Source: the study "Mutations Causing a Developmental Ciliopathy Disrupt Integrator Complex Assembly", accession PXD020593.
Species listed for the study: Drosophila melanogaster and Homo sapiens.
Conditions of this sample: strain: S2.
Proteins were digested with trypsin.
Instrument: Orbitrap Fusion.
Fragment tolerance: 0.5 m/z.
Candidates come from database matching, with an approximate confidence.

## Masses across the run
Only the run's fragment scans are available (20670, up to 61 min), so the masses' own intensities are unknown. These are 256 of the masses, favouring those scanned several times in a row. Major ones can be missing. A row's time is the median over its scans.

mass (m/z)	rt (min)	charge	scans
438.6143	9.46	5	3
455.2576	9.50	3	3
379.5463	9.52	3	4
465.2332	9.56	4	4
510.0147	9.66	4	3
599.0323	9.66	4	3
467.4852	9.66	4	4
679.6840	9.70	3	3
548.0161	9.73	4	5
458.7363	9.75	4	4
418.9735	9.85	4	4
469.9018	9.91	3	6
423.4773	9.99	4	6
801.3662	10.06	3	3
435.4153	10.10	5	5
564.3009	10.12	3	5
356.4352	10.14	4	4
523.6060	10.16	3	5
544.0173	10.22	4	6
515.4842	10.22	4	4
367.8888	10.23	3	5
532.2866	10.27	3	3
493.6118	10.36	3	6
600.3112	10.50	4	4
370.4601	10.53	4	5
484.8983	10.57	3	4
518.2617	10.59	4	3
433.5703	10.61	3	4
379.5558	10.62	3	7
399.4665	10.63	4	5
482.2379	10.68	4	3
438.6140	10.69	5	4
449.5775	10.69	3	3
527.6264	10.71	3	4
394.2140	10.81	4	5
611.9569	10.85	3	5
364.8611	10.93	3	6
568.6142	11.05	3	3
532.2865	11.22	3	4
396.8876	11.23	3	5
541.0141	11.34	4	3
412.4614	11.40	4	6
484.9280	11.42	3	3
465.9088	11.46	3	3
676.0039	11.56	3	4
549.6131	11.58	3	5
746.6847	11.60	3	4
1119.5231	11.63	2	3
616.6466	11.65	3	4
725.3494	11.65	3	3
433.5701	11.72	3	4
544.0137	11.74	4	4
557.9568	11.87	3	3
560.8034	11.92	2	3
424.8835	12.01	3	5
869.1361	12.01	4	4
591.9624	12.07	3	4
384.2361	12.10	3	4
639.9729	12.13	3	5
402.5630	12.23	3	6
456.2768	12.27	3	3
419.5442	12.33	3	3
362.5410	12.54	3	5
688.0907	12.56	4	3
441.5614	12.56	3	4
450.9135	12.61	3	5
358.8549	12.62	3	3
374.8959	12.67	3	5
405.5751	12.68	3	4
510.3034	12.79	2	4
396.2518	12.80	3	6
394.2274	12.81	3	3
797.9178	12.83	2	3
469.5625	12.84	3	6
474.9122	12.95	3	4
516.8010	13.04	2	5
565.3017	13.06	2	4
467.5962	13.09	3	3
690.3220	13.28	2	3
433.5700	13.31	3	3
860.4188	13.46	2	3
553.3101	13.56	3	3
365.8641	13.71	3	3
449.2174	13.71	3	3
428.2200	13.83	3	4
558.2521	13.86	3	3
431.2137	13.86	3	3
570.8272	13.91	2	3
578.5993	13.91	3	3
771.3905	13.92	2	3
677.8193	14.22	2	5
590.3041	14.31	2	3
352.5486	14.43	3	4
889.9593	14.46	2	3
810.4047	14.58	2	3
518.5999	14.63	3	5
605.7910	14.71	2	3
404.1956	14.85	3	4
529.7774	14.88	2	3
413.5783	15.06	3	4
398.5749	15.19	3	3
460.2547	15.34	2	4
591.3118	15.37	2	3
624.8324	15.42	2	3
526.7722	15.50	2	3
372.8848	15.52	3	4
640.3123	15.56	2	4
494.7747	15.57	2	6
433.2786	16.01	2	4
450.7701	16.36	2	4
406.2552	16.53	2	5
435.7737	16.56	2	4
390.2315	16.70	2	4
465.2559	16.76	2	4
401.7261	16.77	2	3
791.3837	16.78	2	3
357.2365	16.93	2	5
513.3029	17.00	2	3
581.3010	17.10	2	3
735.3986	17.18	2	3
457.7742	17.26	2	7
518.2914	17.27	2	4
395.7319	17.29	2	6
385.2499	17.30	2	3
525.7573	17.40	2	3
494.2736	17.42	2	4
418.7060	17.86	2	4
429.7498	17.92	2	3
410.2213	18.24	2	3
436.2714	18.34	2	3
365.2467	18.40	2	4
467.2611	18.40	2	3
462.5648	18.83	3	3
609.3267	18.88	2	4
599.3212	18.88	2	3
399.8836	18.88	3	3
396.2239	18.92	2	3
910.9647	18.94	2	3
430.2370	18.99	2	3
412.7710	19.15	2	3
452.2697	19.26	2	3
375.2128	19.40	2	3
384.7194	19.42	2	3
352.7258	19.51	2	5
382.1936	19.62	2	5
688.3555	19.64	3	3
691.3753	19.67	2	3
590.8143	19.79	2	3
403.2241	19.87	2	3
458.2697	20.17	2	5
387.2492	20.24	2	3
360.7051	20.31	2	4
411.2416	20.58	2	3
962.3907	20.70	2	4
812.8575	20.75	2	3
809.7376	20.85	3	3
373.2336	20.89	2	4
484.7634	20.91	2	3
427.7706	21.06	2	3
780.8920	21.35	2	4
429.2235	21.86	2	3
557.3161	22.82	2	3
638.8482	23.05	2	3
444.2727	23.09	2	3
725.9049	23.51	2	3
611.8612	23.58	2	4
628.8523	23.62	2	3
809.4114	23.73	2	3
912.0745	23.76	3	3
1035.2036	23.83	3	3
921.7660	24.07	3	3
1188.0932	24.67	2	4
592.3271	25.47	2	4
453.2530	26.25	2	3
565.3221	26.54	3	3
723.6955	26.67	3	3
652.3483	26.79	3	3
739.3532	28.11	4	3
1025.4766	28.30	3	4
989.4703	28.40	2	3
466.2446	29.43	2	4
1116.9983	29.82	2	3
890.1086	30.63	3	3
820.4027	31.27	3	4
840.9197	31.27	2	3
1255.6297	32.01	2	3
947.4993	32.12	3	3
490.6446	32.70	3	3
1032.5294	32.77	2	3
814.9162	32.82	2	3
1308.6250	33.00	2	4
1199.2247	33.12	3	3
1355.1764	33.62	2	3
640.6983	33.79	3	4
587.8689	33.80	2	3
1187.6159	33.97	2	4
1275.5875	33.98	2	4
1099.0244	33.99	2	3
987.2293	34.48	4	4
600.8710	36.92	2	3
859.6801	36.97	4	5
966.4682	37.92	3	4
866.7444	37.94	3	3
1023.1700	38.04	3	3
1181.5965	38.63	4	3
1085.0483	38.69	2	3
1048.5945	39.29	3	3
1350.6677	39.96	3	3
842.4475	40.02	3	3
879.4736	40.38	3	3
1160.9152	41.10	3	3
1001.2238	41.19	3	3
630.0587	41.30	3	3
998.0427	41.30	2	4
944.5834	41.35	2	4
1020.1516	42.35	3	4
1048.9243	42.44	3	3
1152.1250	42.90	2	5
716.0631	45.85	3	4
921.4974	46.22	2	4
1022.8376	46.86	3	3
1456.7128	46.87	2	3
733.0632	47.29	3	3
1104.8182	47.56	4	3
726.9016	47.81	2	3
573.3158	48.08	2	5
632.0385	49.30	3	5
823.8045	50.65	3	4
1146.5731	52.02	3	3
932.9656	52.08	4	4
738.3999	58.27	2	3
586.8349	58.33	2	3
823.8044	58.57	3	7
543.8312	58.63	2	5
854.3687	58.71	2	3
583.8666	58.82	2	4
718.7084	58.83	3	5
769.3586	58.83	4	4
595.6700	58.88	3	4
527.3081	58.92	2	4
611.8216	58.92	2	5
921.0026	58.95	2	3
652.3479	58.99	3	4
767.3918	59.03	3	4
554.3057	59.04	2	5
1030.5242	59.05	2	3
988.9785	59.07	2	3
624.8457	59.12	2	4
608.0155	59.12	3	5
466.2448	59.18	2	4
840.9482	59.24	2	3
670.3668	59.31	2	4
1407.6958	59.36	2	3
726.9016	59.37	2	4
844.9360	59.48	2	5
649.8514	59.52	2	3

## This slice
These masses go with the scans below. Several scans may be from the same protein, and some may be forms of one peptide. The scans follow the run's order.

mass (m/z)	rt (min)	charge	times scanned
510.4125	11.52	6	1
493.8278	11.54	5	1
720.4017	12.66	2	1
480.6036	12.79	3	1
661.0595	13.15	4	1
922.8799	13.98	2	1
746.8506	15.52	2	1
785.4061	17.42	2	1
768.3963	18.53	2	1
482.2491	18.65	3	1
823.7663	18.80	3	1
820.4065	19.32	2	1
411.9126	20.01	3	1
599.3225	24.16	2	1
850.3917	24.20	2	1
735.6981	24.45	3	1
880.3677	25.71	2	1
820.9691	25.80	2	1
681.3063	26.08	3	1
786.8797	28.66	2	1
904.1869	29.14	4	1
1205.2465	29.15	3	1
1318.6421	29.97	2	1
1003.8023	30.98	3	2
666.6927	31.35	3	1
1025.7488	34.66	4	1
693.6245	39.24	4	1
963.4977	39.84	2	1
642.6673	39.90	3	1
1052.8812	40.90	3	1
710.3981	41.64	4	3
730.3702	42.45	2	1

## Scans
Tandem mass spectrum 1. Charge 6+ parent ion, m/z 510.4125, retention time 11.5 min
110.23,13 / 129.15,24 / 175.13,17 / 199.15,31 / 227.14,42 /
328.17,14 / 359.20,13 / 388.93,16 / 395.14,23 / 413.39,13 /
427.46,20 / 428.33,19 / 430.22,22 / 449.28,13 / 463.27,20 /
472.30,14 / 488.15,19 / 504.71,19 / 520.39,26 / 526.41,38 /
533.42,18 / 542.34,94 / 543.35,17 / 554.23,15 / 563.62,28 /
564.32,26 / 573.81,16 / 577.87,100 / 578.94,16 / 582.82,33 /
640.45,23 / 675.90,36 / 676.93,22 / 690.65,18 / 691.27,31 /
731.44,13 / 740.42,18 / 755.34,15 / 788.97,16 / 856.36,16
Peak assignments: 175.13 [y1], 359.20 [y3], 430.22 [y4], 755.34 [y7], 856.36 [y8], 582.82 [y12(2+)], 640.45 [y13(2+)], 675.90 [y14(2+)], 740.42 [y15(2+)], 788.97 [y16(2+)], 526.41 [y16(3+)], 463.27 [b8(2+)], 542.34 [b10(2+)], 577.87 [b11(2+)], 691.27 [b13(2+)], 129.15 [a1], 110.23 [imm H]
Proposed peptide: RRDEEPAATGAPETPEADGGGHTTSHAALR, firm
Source protein: QKR58E-1 (qkr58E-1, O44435)

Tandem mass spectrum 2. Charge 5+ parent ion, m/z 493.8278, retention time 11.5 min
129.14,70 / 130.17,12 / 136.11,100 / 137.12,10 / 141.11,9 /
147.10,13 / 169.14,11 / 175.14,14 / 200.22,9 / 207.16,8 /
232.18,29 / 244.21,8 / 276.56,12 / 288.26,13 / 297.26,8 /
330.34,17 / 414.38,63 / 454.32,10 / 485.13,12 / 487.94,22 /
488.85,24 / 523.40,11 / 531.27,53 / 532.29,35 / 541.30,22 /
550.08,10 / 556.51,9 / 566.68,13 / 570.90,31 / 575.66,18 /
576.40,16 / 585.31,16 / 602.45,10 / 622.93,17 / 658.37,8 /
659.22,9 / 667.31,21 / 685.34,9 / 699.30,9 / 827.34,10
Peak assignments: 175.14 [y1], 232.18 [y2], 531.27 [y5], 659.22 [y6], 827.34 [y8], 414.38 [y8(2+)], 602.45 [y12(2+)], 667.31 [b12(2+)], 622.93 [b11-18(2+)], 658.37 [b12-18(2+)], 136.11 [imm Y]
Proposed peptide: EYHPHSSSSSYAAAYPAKPSN[Deamidated]GR, good
Source protein: QKR58E-1 (qkr58E-1, O44435)

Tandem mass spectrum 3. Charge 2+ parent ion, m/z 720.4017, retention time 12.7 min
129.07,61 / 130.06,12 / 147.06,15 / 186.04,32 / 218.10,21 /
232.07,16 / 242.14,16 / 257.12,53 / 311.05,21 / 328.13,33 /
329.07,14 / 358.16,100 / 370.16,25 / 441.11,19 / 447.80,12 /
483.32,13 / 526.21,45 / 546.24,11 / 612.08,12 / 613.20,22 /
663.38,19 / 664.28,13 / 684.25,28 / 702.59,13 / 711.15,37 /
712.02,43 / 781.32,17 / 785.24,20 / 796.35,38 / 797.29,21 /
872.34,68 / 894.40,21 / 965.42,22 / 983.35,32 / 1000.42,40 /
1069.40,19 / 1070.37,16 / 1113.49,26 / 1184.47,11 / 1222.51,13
Peak assignments: 147.06 [y1], 218.10 [y2], 546.24 [y5], 781.32 [b7], 894.40 [b8], 447.80 [b8(2+)], 965.42 [b9], 483.32 [b9(2+)], 1222.51 [b11], 129.07 [a1], 711.15 [prec-18(2+)]
Proposed peptide: RPNNSVILAQEAK, good
Source protein: U5 small nuclear ribonucleoprotein 40 kDa protein (Dmel\CG3436, Q9VPL0)

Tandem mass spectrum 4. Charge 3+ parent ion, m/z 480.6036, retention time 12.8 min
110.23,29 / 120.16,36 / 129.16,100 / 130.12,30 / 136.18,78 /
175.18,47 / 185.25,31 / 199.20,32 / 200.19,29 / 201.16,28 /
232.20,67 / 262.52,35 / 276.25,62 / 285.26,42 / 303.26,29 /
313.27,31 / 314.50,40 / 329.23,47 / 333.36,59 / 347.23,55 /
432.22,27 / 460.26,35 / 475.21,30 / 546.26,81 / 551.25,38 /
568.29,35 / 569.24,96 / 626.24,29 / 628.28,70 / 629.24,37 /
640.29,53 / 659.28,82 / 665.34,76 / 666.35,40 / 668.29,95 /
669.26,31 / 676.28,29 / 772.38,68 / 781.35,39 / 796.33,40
Peak assignments: 347.23 [y3], 475.21 [y4], 546.26 [y5], 659.28 [y6], 772.38 [y7], 569.24 [b5], 285.26 [b5(2+)], 668.29 [b6], 781.35 [b7], 551.25 [b5-18], 669.26 [b6 isotope]
Proposed peptide: RPNNSVILAQEAK, firm
Source protein: U5 small nuclear ribonucleoprotein 40 kDa protein (Dmel\CG3436, Q9VPL0)

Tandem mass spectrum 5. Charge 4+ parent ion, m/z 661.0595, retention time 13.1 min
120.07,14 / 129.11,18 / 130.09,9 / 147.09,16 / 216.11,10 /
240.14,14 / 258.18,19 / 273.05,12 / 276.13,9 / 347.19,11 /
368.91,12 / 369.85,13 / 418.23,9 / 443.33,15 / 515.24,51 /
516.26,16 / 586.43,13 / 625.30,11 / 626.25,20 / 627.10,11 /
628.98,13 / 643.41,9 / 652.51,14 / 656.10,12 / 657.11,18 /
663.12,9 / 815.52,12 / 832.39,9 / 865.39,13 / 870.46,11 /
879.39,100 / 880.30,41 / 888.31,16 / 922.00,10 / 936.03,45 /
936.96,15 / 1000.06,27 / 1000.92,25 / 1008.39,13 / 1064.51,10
Peak assignments: 147.09 [y1], 276.13 [y2], 347.19 [y3], 418.23 [y4], 515.24 [y5], 643.41 [y6], 586.43 [y15(3+)], 936.03 [b15(2+)], 1000.06 [b16(2+)], 129.11 [y1-18], 625.30 [y6-18], 626.25 [y6-17], 258.18 [y2-18 or y5(2+)], 832.39 [y21(3+) or b21(3+)], 879.39 [b14(2+) or y15(2+)], 120.07 [imm F], 516.26 [y5 isotope], 627.10 [y6-17 isotope]
Proposed peptide: FHRDEAEAEEREEELQQPAAEK, firm
Source protein: AT29009p (CG9028, Q32KC5)

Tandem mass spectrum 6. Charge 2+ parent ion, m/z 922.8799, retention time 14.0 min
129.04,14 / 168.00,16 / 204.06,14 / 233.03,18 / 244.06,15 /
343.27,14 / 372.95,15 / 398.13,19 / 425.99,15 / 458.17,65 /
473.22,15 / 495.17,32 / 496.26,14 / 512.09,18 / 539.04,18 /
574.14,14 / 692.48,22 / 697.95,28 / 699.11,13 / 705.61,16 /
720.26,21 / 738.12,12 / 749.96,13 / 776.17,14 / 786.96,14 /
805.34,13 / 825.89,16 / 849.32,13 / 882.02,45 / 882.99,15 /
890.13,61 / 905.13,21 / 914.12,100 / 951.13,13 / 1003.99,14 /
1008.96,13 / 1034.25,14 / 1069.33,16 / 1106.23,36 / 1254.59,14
Peak assignments: 458.17 [y4], 890.13 [y8], 1106.23 [y10], 372.95 [b3-17], 574.14 [b5-18], 914.12 [prec-18(2+)]
Proposed peptide: QM[Oxidation]NTTFTDGC[Carbamidomethyl]NTPEGR, tentative
Source protein: AT29009p (CG9028, Q32KC5), if the peptide is right

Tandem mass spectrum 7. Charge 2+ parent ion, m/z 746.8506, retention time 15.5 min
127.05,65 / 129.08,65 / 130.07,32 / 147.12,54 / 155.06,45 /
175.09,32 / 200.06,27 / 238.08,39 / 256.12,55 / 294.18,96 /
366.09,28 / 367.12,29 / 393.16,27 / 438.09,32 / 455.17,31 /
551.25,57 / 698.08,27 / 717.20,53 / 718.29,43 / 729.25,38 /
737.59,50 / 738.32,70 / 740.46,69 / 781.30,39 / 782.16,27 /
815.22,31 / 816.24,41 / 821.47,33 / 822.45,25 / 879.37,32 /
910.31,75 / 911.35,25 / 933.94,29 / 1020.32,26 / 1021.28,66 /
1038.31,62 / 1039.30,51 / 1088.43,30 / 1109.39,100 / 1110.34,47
Peak assignments: 147.12 [y1], 294.18 [y2], 393.16 [y3], 551.25 [y5], 781.30 [y7], 910.31 [y8], 1038.31 [y9], 1109.39 [y10], 155.06 [b2], 256.12 [b3], 455.17 [b5], 129.08 [y1-18], 1020.32 [y9-18], 238.08 [b3-18], 366.09 [b4-18], 367.12 [b4-17], 438.09 [b5-17], 127.05 [a2], 737.59 [prec-18(2+)], 911.35 [y8 isotope], 1039.30 [y9 isotope], 1110.34 [y10 isotope]
Proposed peptide: GPTQAQEDDSAVFK, firm
Source protein: AT29009p (CG9028, Q32KC5)

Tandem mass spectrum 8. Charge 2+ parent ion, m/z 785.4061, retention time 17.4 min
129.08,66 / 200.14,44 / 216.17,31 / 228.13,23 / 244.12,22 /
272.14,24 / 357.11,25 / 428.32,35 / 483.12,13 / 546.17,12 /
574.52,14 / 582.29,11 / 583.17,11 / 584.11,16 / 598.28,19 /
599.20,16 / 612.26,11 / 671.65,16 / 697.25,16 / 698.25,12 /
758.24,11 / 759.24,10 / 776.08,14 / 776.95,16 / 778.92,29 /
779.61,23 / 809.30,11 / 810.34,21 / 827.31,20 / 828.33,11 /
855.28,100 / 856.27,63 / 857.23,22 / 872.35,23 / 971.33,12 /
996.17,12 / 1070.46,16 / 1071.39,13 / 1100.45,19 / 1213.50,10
Peak assignments: 272.14 [y2], 598.28 [y5], 872.35 [y7], 971.33 [y8], 1100.45 [y9], 1213.50 [y10], 228.13 [b2], 357.11 [b3], 599.20 [b5], 582.29 [b5-17], 200.14 [a2]
Proposed peptide: NIELEVC[Carbamidomethyl]NPTKPR, firm
Source protein: Ribosome biogenesis protein NOP53 (CG1785, Q9W3C2)

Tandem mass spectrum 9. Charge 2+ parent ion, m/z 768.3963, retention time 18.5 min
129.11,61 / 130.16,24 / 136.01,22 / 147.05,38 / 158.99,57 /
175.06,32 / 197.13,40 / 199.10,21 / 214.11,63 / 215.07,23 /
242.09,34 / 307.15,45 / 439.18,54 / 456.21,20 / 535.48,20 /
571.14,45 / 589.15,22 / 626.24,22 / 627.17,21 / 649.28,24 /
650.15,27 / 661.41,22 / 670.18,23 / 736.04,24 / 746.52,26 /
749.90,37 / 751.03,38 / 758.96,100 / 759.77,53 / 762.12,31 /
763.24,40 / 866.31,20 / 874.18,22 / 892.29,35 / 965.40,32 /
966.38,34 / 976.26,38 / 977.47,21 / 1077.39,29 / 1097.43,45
Peak assignments: 175.06 [y1], 439.18 [y3], 866.31 [y7], 965.40 [y8], 214.11 [b2], 456.21 [b4], 571.14 [b5], 670.18 [b6], 1097.43 [b10], 650.15 [y5-18], 197.13 [b2-17], 136.01 [imm Y]
Proposed peptide: GRLEDVVVNDTYR, firm
Source protein: Probable glucosamine 6-phosphate N-acetyltransferase (Gnpnat, Q9VAI0)

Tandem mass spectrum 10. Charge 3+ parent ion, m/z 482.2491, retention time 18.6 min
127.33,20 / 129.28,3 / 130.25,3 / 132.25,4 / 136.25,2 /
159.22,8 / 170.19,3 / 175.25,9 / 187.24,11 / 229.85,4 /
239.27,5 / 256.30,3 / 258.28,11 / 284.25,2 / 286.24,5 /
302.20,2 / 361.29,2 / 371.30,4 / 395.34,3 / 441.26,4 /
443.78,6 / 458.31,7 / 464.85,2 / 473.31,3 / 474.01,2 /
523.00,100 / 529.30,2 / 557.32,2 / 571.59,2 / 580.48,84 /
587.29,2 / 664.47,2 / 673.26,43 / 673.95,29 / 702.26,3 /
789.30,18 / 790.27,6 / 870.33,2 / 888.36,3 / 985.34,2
Peak assignments: 175.25 [y1], 361.29 [y3], 458.31 [y4], 229.85 [y4(2+)], 529.30 [y5], 789.30 [y7], 395.34 [y7(2+)], 473.31 [y8(2+)], 523.00 [y9(2+)], 580.48 [y10(2+)], 673.26 [y11(2+)], 441.26 [y4-17], 258.28 [a2], 136.25 [imm Y], 159.22 [imm W], 790.27 [y7 isotope]
Proposed peptide: VWDVRPYAPGER, firm
Source protein: U5 small nuclear ribonucleoprotein 40 kDa protein (Dmel\CG3436, Q9VPL0)

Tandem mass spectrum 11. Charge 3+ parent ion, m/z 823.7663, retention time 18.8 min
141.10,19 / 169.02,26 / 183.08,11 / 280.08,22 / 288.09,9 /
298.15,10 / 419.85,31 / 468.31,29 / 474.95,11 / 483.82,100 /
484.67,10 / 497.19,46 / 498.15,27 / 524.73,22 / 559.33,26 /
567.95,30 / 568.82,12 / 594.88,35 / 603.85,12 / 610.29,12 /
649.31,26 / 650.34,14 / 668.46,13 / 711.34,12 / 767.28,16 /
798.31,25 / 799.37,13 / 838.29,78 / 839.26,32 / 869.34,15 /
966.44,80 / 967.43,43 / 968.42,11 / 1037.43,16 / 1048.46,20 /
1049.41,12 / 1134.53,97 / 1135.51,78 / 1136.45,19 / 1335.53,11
Peak assignments: 497.19 [y4], 610.29 [y5], 711.34 [y6], 798.31 [y7], 869.34 [y8], 966.44 [y9], 483.82 [y9(2+)], 1037.43 [y10], 1134.53 [y11], 567.95 [y11(2+)], 767.28 [b6], 838.29 [b7], 419.85 [b7(2+)], 468.31 [b8(2+)], 1048.46 [b9], 524.73 [b9(2+)], 603.85 [b11(2+)], 1335.53 [b12], 668.46 [b12(2+)], 594.88 [b11-18(2+)], 799.37 [y7 isotope], 839.26 [b7 isotope], 967.43 [y9 isotope], 1049.41 [b9 isotope]
Proposed peptide: RPQQQEAPLSAEPAPASTLPQPR, firm
Source protein: AT29009p (CG9028, Q32KC5)

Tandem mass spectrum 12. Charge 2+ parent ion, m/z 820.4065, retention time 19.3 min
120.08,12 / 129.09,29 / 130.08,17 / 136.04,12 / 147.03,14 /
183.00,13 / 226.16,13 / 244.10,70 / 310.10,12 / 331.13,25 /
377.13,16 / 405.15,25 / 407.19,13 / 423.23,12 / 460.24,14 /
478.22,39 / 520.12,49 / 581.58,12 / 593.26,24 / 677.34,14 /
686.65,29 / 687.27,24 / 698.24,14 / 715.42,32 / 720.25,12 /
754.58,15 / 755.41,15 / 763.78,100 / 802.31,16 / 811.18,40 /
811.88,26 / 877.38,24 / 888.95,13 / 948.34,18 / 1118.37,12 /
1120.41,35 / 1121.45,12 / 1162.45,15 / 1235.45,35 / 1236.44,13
Peak assignments: 147.03 [y1], 244.10 [y2], 331.13 [y3], 478.22 [y4], 593.26 [y5], 1120.41 [y11], 1235.45 [y12], 687.27 [y13(2+)], 715.42 [y14(2+)], 763.78 [y15(2+)], 405.15 [b4], 520.12 [b5], 948.34 [b10], 1162.45 [b12], 129.09 [y1-18], 226.16 [y2-18], 460.24 [y4-18], 183.00 [a2], 377.13 [a4], 877.38 [y8 or b9], 811.18 [prec-18(2+)], 120.08 [imm F], 1121.45 [y11 isotope], 1236.44 [y12 isotope]
Proposed peptide: LPGHN[Deamidated]GSVNAVDFSPK, good
Source protein: U5 small nuclear ribonucleoprotein 40 kDa protein (Dmel\CG3436, Q9VPL0)

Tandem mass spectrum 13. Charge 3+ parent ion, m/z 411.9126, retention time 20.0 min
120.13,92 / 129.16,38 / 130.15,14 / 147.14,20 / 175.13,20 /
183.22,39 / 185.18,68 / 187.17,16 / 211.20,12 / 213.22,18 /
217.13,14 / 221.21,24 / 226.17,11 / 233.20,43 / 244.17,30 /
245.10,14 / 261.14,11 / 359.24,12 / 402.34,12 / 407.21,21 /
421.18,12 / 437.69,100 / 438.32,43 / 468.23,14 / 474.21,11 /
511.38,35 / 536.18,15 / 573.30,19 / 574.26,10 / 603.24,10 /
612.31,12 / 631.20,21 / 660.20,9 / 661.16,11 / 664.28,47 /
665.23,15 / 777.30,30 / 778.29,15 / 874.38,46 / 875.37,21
Peak assignments: 147.14 [y1], 244.17 [y2], 407.21 [y3], 536.18 [y4], 664.28 [y5], 777.30 [y6], 874.38 [y7], 437.69 [y7(2+)], 511.38 [y8(2+)], 213.22 [b2], 129.16 [y1-18], 226.17 [y2-18], 185.18 [a2], 120.13 [imm F], 665.23 [y5 isotope], 778.29 [y6 isotope], 875.37 [y7 isotope]
Proposed peptide: VLFPIKEYPK, firm
Source protein: QKR58E-1 (qkr58E-1, O44435)

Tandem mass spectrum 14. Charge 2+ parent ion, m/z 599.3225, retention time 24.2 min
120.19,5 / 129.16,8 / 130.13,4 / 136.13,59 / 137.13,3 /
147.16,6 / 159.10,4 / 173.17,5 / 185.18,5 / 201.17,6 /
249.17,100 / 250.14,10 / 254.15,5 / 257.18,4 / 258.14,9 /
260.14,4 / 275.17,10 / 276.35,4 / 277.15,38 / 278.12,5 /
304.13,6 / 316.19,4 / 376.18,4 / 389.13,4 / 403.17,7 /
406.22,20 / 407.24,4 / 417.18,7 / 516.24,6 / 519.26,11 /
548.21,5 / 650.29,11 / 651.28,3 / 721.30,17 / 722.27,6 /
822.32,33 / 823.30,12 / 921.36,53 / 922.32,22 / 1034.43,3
Peak assignments: 147.16 [y1], 275.17 [y2], 406.22 [y3], 519.26 [y4], 650.29 [y5], 721.30 [y6], 822.32 [y7], 921.36 [y8], 277.15 [b2], 376.18 [b3], 548.21 [b5], 129.16 [y1-18], 257.18 [y2-18], 258.14 [y2-17], 389.13 [y3-17], 260.14 [b2-17], 1034.43 [b9-17], 249.17 [a2], 407.24 [y3 isotope], 722.27 [y6 isotope], 823.30 [y7 isotope], 922.32 [y8 isotope]
Proposed peptide: YIVTAMIMQK, firm
Source protein: Dynein light chain Tctex-type (Dlc90F, Q94524)

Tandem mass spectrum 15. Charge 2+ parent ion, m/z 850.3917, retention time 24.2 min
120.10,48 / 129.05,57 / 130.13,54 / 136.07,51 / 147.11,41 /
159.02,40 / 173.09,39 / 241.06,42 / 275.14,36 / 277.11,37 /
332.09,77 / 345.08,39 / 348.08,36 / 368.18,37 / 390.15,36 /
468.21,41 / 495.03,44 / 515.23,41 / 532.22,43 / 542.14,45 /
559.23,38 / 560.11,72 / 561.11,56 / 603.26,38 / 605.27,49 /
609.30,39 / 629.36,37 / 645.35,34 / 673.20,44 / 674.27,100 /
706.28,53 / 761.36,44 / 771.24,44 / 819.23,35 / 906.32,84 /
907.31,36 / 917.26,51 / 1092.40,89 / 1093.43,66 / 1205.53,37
Peak assignments: 147.11 [y1], 275.14 [y2], 390.15 [y3], 605.27 [y5], 706.28 [y6], 819.23 [y7], 906.32 [y8], 1092.40 [y9], 1205.53 [y10], 603.26 [y10(2+)], 332.09 [b3], 495.03 [b4], 129.05 [y1-18], 136.07 [imm Y], 159.02 [imm W], 907.31 [y8 isotope], 1093.43 [y9 isotope]
Proposed peptide: GNC[Carbamidomethyl]YIWSLTSQDQK, firm
Source protein: Protein LST8 homolog (Lst8, Q9W328)

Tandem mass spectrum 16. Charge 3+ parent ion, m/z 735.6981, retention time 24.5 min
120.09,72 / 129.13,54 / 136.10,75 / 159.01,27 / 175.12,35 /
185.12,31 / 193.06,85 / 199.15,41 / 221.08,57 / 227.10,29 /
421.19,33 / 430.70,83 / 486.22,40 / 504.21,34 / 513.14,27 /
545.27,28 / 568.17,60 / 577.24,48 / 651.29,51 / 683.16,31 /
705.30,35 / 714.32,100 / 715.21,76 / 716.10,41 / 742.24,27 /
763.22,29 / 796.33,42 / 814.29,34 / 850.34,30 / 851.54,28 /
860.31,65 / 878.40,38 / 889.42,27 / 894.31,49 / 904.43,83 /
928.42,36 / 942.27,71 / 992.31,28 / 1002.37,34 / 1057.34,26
Peak assignments: 577.24 [y4], 763.22 [y6], 860.31 [y7], 185.12 [b2], 742.24 [b7], 889.42 [b8], 545.27 [b10(2+)], 129.13 [y1-18], 120.09 [imm F], 159.01 [imm W]
Proposed peptide: SPANFKPFISAANPGEPWM[Oxidation]K, good
Source protein: Probable glucosamine 6-phosphate N-acetyltransferase (Gnpnat, Q9VAI0)

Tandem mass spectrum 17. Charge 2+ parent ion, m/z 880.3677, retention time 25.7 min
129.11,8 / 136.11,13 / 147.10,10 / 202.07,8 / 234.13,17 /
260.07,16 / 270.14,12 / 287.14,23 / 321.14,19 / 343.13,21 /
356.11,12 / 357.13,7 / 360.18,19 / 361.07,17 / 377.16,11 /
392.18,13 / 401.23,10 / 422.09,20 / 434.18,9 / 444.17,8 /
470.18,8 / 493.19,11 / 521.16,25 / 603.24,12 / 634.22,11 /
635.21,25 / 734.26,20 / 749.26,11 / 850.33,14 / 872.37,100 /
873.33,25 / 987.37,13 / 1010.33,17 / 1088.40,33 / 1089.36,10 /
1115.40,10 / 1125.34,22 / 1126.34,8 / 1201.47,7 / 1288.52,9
Peak assignments: 147.10 [y1], 234.13 [y2], 321.14 [y3], 392.18 [y4], 634.22 [y6], 749.26 [y7], 850.33 [y8], 1010.33 [y9], 1125.34 [y10], 287.14 [b2], 635.21 [b5], 129.11 [y1-18], 356.11 [b3-18], 470.18 [b4-18]
Proposed peptide: [Acetyl]-MISNFDC[Carbamidomethyl]TDNQASSK, firm
Source protein: Microtubule-associated protein Jupiter (Jupiter-RD, B5RJ67)

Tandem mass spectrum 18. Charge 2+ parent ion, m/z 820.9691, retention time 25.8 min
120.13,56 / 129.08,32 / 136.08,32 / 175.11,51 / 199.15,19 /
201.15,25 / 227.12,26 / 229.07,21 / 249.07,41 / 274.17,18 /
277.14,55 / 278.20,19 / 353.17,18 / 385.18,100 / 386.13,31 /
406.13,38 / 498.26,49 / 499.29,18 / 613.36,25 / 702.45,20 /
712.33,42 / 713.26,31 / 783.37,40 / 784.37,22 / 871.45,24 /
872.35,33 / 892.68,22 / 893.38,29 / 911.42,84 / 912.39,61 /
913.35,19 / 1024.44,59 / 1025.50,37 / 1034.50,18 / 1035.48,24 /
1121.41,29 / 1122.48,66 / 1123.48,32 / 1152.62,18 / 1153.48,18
Peak assignments: 175.11 [y1], 385.18 [y3], 498.26 [y4], 712.33 [y6], 783.37 [y7], 911.42 [y8], 1024.44 [y9], 1152.62 [y10], 201.15 [b2], 893.38 [y8-18], 386.13 [y3 isotope], 499.29 [y4 isotope], 784.37 [y7 isotope], 912.39 [y8 isotope], 1025.50 [y9 isotope]
Proposed peptide: ISSNSQIQATLLPIR, firm
Source protein: GMP synthase (glutamine-hydrolyzing) (bur, Q8WSN4)

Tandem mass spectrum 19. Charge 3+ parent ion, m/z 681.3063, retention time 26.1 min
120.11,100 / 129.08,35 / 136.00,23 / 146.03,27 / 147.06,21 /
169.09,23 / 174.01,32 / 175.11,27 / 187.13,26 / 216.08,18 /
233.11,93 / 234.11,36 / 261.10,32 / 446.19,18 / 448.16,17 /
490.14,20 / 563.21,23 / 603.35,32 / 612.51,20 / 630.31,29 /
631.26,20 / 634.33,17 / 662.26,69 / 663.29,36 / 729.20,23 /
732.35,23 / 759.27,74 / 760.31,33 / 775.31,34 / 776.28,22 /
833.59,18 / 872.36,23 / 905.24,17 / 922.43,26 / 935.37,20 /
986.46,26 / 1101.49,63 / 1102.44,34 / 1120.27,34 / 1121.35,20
Peak assignments: 147.06 [y1], 234.11 [y2], 448.16 [y4], 563.21 [y5], 662.26 [y6], 775.31 [y7], 922.43 [y8], 935.37 [y16(2+)], 174.01 [b1], 905.24 [b7], 1120.27 [b9], 129.08 [y1-18], 216.08 [y2-18], 146.03 [a1], 261.10 [a2], 120.11 [imm F], 663.29 [y6 isotope], 1121.35 [b9 isotope]
Proposed peptide: [Acetyl]-MDDSREESQFIVDDVSK, firm
Source protein: Dynein light chain Tctex-type (Dlc90F, Q94524)

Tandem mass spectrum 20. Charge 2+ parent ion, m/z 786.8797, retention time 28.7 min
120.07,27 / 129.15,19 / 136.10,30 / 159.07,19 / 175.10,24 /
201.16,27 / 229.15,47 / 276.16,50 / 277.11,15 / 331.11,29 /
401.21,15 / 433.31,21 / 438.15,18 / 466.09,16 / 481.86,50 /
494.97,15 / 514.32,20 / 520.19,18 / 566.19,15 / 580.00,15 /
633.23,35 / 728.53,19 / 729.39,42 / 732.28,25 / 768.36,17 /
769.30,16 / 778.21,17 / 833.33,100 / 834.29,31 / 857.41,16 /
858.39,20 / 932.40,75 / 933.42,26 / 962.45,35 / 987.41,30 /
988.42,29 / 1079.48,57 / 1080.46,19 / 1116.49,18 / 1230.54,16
Peak assignments: 175.10 [y1], 276.16 [y2], 520.19 [y4], 633.23 [y5], 732.28 [y6], 833.33 [y7], 932.40 [y8], 1079.48 [y9], 159.07 [b2], 331.11 [b4], 466.09 [a5], 120.07 [imm F], 136.10 [imm Y], 834.29 [y7 isotope], 933.42 [y8 isotope], 1080.46 [y9 isotope]
Proposed peptide: ASGDYFVTVIEDTR, firm
Source protein: Probable glucosamine 6-phosphate N-acetyltransferase (Gnpnat, Q9VAI0)

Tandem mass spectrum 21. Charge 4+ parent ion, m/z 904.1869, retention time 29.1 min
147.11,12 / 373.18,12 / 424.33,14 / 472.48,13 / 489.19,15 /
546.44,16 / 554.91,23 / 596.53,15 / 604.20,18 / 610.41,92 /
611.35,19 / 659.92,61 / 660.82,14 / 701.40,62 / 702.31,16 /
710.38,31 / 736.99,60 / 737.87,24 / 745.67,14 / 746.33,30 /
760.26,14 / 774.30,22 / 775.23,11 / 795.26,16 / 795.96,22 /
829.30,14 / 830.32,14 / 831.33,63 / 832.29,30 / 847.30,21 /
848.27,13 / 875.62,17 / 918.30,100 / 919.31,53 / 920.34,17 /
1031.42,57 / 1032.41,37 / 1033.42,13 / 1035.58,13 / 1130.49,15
Peak assignments: 147.11 [y1], 489.19 [y4], 604.20 [y5], 774.30 [y7], 831.33 [y8], 918.30 [y9], 1031.42 [y10], 1130.49 [y11], 760.26 [b7], 847.30 [b8], 424.33 [b8(2+)], 546.44 [b10(2+)], 610.41 [b11(2+)], 659.92 [b12(2+)], 710.38 [b13(2+)], 746.33 [b14(2+)], 795.26 [b15(2+)], 875.62 [b16(2+)], 829.30 [b8-18], 775.23 [y7 isotope], 832.29 [y8 isotope], 848.27 [b8 isotope], 919.31 [y9 isotope], 1032.41 [y10 isotope]
Proposed peptide: HAAHTLESPFQVTAVC[Carbamidomethyl]FGDTGEQVISGGIDNEVK, firm
Source protein: U5 small nuclear ribonucleoprotein 40 kDa protein (Dmel\CG3436, Q9VPL0)

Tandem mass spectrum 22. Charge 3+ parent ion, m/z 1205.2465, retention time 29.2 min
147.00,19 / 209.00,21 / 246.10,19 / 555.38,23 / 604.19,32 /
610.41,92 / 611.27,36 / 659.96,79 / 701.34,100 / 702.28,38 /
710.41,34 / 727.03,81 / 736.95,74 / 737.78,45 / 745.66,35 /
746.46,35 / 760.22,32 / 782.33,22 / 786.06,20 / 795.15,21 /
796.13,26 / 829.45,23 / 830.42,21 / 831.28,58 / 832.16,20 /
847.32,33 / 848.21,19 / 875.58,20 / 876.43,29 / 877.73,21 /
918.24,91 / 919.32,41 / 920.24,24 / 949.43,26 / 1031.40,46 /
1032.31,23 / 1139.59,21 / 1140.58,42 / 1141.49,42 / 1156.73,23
Same neutral mass as scan 21, at another charge and at about the same time. The peaks in common include scan 21's b13(2+), b15(2+), b16(2+), y1, y5, y8, y9 and y10.
Peak assignments: 147.00 [y1], 246.10 [y2], 604.19 [y5], 831.28 [y8], 918.24 [y9], 1031.40 [y10], 209.00 [b2], 760.22 [b7], 847.32 [b8], 610.41 [b11(2+)], 659.96 [b12(2+)], 710.41 [b13(2+)], 745.66 [b14(2+)], 795.15 [b15(2+)], 875.58 [b16(2+)], 949.43 [b17(2+)], 786.06 [b22(3+)], 1156.73 [b33(3+)], 1139.59 [y22-18(2+)], 832.16 [y8 isotope], 848.21 [b8 isotope], 919.32 [y9 isotope], 1032.31 [y10 isotope]
Proposed peptide: HAAHTLESPFQVTAVC[Carbamidomethyl]FGDTGEQVISGGIDNEVK, good
Source protein: U5 small nuclear ribonucleoprotein 40 kDa protein (Dmel\CG3436, Q9VPL0)

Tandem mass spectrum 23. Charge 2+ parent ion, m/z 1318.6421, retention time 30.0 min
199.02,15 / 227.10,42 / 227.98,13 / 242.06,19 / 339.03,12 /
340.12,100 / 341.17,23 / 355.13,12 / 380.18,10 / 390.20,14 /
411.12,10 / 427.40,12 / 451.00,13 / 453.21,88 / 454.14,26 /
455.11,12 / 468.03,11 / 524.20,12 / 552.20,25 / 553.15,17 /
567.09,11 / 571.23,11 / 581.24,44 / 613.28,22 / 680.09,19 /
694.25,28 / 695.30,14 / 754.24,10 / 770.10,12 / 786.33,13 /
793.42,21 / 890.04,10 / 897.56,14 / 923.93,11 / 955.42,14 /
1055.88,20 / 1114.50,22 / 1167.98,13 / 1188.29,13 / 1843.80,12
Peak assignments: 1114.50 [y9], 1843.80 [y15], 242.06 [b2], 339.03 [b3], 468.03 [b4], 581.24 [b5], 694.25 [b6], 793.42 [b7], 451.00 [b4-17], 695.30 [b6 isotope]
Proposed peptide: LQPEIIVPC[Carbamidomethyl]IDDEPQQLEDEQK, good
Source protein: AT29009p (CG9028, Q32KC5)

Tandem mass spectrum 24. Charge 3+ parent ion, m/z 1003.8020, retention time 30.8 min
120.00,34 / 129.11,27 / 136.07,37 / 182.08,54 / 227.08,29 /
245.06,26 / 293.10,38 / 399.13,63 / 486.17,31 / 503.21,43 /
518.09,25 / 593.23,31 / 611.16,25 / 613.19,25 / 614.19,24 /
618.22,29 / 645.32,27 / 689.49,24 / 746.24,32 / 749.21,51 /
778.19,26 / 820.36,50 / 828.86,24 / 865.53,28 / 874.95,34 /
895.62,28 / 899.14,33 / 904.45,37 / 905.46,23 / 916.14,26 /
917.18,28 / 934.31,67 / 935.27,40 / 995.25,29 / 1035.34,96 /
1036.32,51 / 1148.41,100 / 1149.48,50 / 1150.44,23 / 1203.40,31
Peak assignments: 503.21 [y4], 618.22 [y5], 749.21 [y6], 820.36 [y7], 934.31 [y8], 1035.34 [y9], 518.09 [y9(2+)], 1148.41 [y10], 611.16 [b6], 916.14 [b9], 1203.40 [b12], 874.95 [b17(2+)], 486.17 [y4-17], 120.00 [imm F], 935.27 [y8 isotope], 1036.32 [y9 isotope]
Proposed peptide: GHSDTITGM[Oxidation]SLSPEGDFILTNAMDNTLR, good
Source protein: U5 small nuclear ribonucleoprotein 40 kDa protein (Dmel\CG3436, Q9VPL0)

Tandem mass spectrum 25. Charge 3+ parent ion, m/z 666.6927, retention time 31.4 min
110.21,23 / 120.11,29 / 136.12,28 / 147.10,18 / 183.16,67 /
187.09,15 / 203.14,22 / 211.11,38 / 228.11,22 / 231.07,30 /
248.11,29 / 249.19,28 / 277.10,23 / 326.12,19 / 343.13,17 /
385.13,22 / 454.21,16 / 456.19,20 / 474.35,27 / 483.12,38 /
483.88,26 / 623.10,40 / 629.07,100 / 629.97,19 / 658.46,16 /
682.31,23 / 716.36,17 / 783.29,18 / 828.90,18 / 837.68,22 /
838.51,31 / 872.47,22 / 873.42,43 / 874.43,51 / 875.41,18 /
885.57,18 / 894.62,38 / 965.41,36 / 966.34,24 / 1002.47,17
Peak assignments: 147.10 [y1], 248.11 [y2], 385.13 [y3], 456.19 [y4], 682.31 [y6], 965.41 [y8], 483.12 [y8(2+)], 716.36 [y12(2+)], 894.62 [y15(2+)], 629.07 [y16(3+)], 211.11 [b2], 231.07 [y2-17], 474.35 [y8-18(2+)], 828.90 [y14-18(2+)], 885.57 [y15-18(2+)], 183.16 [a2], 966.34 [y8 isotope]
Proposed peptide: LPLDQVMVHPWILAHTQ, firm
Source protein: Aurora kinase (aurA, Q27393)

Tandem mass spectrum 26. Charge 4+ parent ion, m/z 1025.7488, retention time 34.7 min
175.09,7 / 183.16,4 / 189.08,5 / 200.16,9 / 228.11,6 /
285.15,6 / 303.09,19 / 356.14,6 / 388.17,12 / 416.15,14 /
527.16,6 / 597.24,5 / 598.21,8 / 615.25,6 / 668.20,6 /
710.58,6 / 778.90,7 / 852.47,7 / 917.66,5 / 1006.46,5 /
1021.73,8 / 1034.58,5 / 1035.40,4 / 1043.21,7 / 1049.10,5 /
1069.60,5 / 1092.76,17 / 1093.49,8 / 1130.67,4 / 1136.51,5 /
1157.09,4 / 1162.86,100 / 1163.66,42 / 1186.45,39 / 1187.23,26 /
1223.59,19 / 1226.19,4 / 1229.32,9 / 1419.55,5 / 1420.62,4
Peak assignments: 175.09 [y1], 668.20 [y6], 1136.51 [y10], 1419.55 [y13], 778.90 [y14(2+)], 852.47 [y15(2+)], 1226.19 [y22(2+)], 1092.76 [y29(3+)], 1162.86 [y31(3+)], 1186.45 [y32(3+)], 1229.32 [y33(3+)], 189.08 [b2], 303.09 [b3], 416.15 [b4], 615.25 [b6], 285.15 [b3-18], 527.16 [b5-17], 598.21 [b6-17], 388.17 [a4], 1420.62 [y13 isotope]
Proposed peptide: TSNLQAPIMQLEGHEGEIFTAEFHPEGELLLSSGFDR, firm
Source protein: U5 small nuclear ribonucleoprotein 40 kDa protein (Dmel\CG3436, Q9VPL0)

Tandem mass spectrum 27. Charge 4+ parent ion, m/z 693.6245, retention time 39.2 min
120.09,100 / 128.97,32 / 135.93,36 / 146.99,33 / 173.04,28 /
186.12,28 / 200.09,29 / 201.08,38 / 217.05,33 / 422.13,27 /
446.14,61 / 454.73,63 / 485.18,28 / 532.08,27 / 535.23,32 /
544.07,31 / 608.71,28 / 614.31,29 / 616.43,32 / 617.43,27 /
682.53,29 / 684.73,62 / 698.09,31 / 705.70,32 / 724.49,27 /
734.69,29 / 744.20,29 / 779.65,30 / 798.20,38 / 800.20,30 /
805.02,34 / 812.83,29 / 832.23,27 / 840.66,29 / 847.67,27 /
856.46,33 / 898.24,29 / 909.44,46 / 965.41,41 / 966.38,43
Peak assignments: 146.99 [y1], 535.23 [y5], 454.73 [y8(2+)], 965.41 [y9], 847.67 [y15(2+)], 798.20 [b14(2+)], 128.97 [y1-18], 186.12 [y2-18], 120.09 [imm F]
Proposed peptide: DAGLEHLDKVFQLQLVGPFEFLAGK, good
Source protein: Histone PARylation factor 1-like (CG1218, Q9VNI3)

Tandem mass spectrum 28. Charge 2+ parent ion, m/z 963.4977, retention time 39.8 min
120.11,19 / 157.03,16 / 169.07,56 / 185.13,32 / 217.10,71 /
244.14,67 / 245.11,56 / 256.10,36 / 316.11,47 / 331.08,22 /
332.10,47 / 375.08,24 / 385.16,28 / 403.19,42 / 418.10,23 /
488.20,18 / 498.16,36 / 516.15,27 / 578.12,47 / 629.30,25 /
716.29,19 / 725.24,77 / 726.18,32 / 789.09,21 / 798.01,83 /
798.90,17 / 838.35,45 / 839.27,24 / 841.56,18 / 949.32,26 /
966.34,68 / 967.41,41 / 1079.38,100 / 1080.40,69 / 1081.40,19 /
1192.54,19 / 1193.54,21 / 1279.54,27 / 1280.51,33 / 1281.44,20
Peak assignments: 244.14 [y2], 331.08 [y3], 418.10 [y4], 578.12 [y5], 725.24 [y6], 838.35 [y7], 966.34 [y8], 1079.38 [y9], 1192.54 [y10], 1279.54 [y11], 798.01 [y14(2+)], 841.56 [y15(2+)], 332.10 [b3], 949.32 [y8-17], 629.30 [b6-18], 716.29 [b7-18], 217.10 [a2], 120.11 [imm F], 726.18 [y6 isotope], 839.27 [y7 isotope], 967.41 [y8 isotope], 1080.40 [y9 isotope]
Proposed peptide: MLSPAFSILQLFC[Carbamidomethyl]SSPK, firm
Source protein: Coatomer subunit gamma (gammaCOP, Q8I0G5)

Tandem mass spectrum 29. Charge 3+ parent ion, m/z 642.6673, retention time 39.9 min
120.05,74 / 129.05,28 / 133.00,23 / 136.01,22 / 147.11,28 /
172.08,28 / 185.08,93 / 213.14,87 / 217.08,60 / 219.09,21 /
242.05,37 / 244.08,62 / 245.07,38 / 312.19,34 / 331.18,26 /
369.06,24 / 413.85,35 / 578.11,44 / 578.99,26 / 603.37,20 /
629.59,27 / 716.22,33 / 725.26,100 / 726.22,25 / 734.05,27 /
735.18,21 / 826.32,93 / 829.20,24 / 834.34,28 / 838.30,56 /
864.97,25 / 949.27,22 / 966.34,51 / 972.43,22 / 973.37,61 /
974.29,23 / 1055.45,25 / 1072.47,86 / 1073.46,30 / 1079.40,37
The same neutral mass as scan 28, in a different charge state and at about the same time. Recurring here: scan 28's y2, y3, y5, y6, y7, y8 and y9.
Peak assignments: 147.11 [y1], 244.08 [y2], 331.18 [y3], 578.11 [y5], 725.26 [y6], 838.30 [y7], 966.34 [y8], 1079.40 [y9], 129.05 [y1-18], 716.22 [b7-18], 217.08 [a2], 120.05 [imm F], 726.22 [y6 isotope]
Proposed peptide: MLSPAFSILQLFC[Carbamidomethyl]SSPK, firm
Source protein: Coatomer subunit gamma (gammaCOP, Q8I0G5)

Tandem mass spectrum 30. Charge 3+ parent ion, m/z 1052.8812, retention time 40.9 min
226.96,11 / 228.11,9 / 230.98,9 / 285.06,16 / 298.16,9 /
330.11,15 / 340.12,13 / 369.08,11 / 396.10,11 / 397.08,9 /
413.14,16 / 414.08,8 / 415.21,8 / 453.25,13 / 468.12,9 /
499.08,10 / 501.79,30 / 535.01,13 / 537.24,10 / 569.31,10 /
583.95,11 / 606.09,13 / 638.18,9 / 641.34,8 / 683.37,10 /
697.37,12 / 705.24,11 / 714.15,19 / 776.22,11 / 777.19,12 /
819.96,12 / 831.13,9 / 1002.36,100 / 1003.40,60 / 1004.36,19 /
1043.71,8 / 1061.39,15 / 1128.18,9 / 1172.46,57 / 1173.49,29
Peak assignments: 535.01 [y4], 606.09 [y5], 705.24 [y6], 776.22 [y7], 453.25 [y8(2+)], 1002.36 [y9], 501.79 [y9(2+)], 1172.46 [y11], 1061.39 [b9], 230.98 [b2-18], 330.11 [b3-18], 1003.40 [y9 isotope], 1173.49 [y11 isotope]
Proposed peptide: FTVPELLFNPSDIGVQQVGIPEAVADC[Carbamidomethyl]LK, good
Source protein: Actin-related protein 6 (Arp6, P45890)

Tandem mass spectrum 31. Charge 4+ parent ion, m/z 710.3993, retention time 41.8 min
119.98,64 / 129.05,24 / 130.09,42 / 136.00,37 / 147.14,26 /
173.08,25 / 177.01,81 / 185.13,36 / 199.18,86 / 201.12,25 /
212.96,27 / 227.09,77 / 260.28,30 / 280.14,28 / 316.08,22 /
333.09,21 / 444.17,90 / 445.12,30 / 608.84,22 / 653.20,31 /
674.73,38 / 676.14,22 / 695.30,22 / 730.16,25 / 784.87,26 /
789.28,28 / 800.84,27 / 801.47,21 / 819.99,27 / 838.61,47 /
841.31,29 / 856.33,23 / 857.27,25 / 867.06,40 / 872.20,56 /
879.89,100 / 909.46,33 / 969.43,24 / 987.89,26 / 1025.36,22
Peak assignments: none made
Proposed peptide: none found

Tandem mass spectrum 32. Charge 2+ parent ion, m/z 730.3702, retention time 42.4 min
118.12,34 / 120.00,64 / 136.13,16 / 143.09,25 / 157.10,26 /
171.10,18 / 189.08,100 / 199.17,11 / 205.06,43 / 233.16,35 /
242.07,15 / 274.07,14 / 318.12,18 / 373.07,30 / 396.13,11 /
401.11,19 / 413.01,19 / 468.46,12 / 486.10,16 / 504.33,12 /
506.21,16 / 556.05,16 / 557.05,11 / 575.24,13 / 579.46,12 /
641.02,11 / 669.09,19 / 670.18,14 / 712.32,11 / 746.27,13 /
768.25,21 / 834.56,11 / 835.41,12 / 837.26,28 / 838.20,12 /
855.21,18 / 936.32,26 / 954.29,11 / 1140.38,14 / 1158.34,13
Peak assignments: 118.12 [y1], 189.08 [y2], 506.21 [y5], 233.16 [b2], 396.13 [b3], 556.05 [b4], 669.09 [b5], 768.25 [b6], 855.21 [b7], 954.29 [b8], 1158.34 [b10], 171.10 [y2-18], 837.26 [b7-18], 936.32 [b8-18], 1140.38 [b10-18], 205.06 [a2], 120.00 [imm F], 136.13 [imm Y], 838.20 [b7-18 isotope]
Proposed peptide: TMYC[Carbamidomethyl]IVSVFGLAV, firm
Source protein: Dynein light chain Tctex-type (Dlc90F, Q94524)

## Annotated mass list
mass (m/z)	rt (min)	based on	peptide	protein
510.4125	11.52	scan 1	RRDEEPAATGAPETPEADGGGHTTSHAALR	qkr58E-1
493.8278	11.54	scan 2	EYHPHSSSSSYAAAYPAKPSN[Deamidated]GR	qkr58E-1
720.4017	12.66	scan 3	RPNNSVILAQEAK	U5 small nuclear ribonucleoprotein 40 kDa protein (Q9VPL0)
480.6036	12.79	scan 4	RPNNSVILAQEAK	U5 small nuclear ribonucleoprotein 40 kDa protein (Q9VPL0)
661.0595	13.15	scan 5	FHRDEAEAEEREEELQQPAAEK	AT29009p (Q32KC5)
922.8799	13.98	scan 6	QM[Oxidation]NTTFTDGC[Carbamidomethyl]NTPEGR (uncertain)	AT29009p (Q32KC5), if the peptide is right
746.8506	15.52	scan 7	GPTQAQEDDSAVFK	AT29009p (Q32KC5)
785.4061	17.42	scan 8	NIELEVC[Carbamidomethyl]NPTKPR	CG1785
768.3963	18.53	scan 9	GRLEDVVVNDTYR	Gnpnat
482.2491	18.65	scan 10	VWDVRPYAPGER	U5 small nuclear ribonucleoprotein 40 kDa protein (Q9VPL0)
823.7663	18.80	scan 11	RPQQQEAPLSAEPAPASTLPQPR	AT29009p (Q32KC5)
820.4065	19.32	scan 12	LPGHN[Deamidated]GSVNAVDFSPK	U5 small nuclear ribonucleoprotein 40 kDa protein (Q9VPL0)
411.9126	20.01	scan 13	VLFPIKEYPK	qkr58E-1
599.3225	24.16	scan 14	YIVTAMIMQK	Dlc90F
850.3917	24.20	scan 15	GNC[Carbamidomethyl]YIWSLTSQDQK	Lst8
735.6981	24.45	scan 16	SPANFKPFISAANPGEPWM[Oxidation]K	Gnpnat
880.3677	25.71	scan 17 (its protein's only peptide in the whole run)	[Acetyl]-MISNFDC[Carbamidomethyl]TDNQASSK	Jupiter-RD (rests on one peptide)
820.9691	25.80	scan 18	ISSNSQIQATLLPIR	bur
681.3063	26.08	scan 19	[Acetyl]-MDDSREESQFIVDDVSK	Dlc90F
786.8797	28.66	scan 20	ASGDYFVTVIEDTR	Gnpnat
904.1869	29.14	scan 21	HAAHTLESPFQVTAVC[Carbamidomethyl]FGDTGEQVISGGIDNEVK	U5 small nuclear ribonucleoprotein 40 kDa protein (Q9VPL0)
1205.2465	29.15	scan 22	HAAHTLESPFQVTAVC[Carbamidomethyl]FGDTGEQVISGGIDNEVK	U5 small nuclear ribonucleoprotein 40 kDa protein (Q9VPL0)
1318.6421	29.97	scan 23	LQPEIIVPC[Carbamidomethyl]IDDEPQQLEDEQK	AT29009p (Q32KC5)
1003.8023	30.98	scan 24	GHSDTITGM[Oxidation]SLSPEGDFILTNAMDNTLR	U5 small nuclear ribonucleoprotein 40 kDa protein (Q9VPL0)
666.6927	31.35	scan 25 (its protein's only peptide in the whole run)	LPLDQVMVHPWILAHTQ	aurA (rests on one peptide)
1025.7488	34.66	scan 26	TSNLQAPIMQLEGHEGEIFTAEFHPEGELLLSSGFDR	U5 small nuclear ribonucleoprotein 40 kDa protein (Q9VPL0)
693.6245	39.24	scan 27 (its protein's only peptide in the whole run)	DAGLEHLDKVFQLQLVGPFEFLAGK	CG1218 (rests on one peptide)
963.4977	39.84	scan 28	MLSPAFSILQLFC[Carbamidomethyl]SSPK	gammaCOP
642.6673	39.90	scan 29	MLSPAFSILQLFC[Carbamidomethyl]SSPK	gammaCOP
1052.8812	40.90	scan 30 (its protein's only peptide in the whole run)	FTVPELLFNPSDIGVQQVGIPEAVADC[Carbamidomethyl]LK	Arp6 (rests on one peptide)
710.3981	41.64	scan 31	not assigned	-
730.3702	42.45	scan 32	TMYC[Carbamidomethyl]IVSVFGLAV	Dlc90F

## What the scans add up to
- Scans 1, 2 and 13: 3 peptides of QKR58E-1 (qkr58E-1, O44435). These scans cover residues 20-49, 117-126 and 333-355 of its 396 residues.
- Scans 3, 4, 10, 12, 21, 22, 24 and 26: 6 peptides of U5 small nuclear ribonucleoprotein 40 kDa protein (Dmel\CG3436, Q9VPL0). These scans cover residues 5-17, 41-77, 174-207, 222-261 and 312-327 of its 347 residues.
- Scans 5, 7, 11 and 23: 4 peptides of AT29009p (CG9028, Q32KC5). These scans cover residues 416-437, 554-575, 631-653 and 753-766 of its 891 residues. Scan 6 may belong here too.
- Scans 9, 16 and 20: 3 peptides of Probable glucosamine 6-phosphate N-acetyltransferase (Gnpnat, Q9VAI0). These scans cover residues 24-43, 83-96 and 120-132 of its 219 residues.
- Scans 14, 19 and 32: 3 peptides of Dynein light chain Tctex-type (Dlc90F, Q94524). These scans cover residues 1-17, 61-70 and 99-111 of its 111 residues.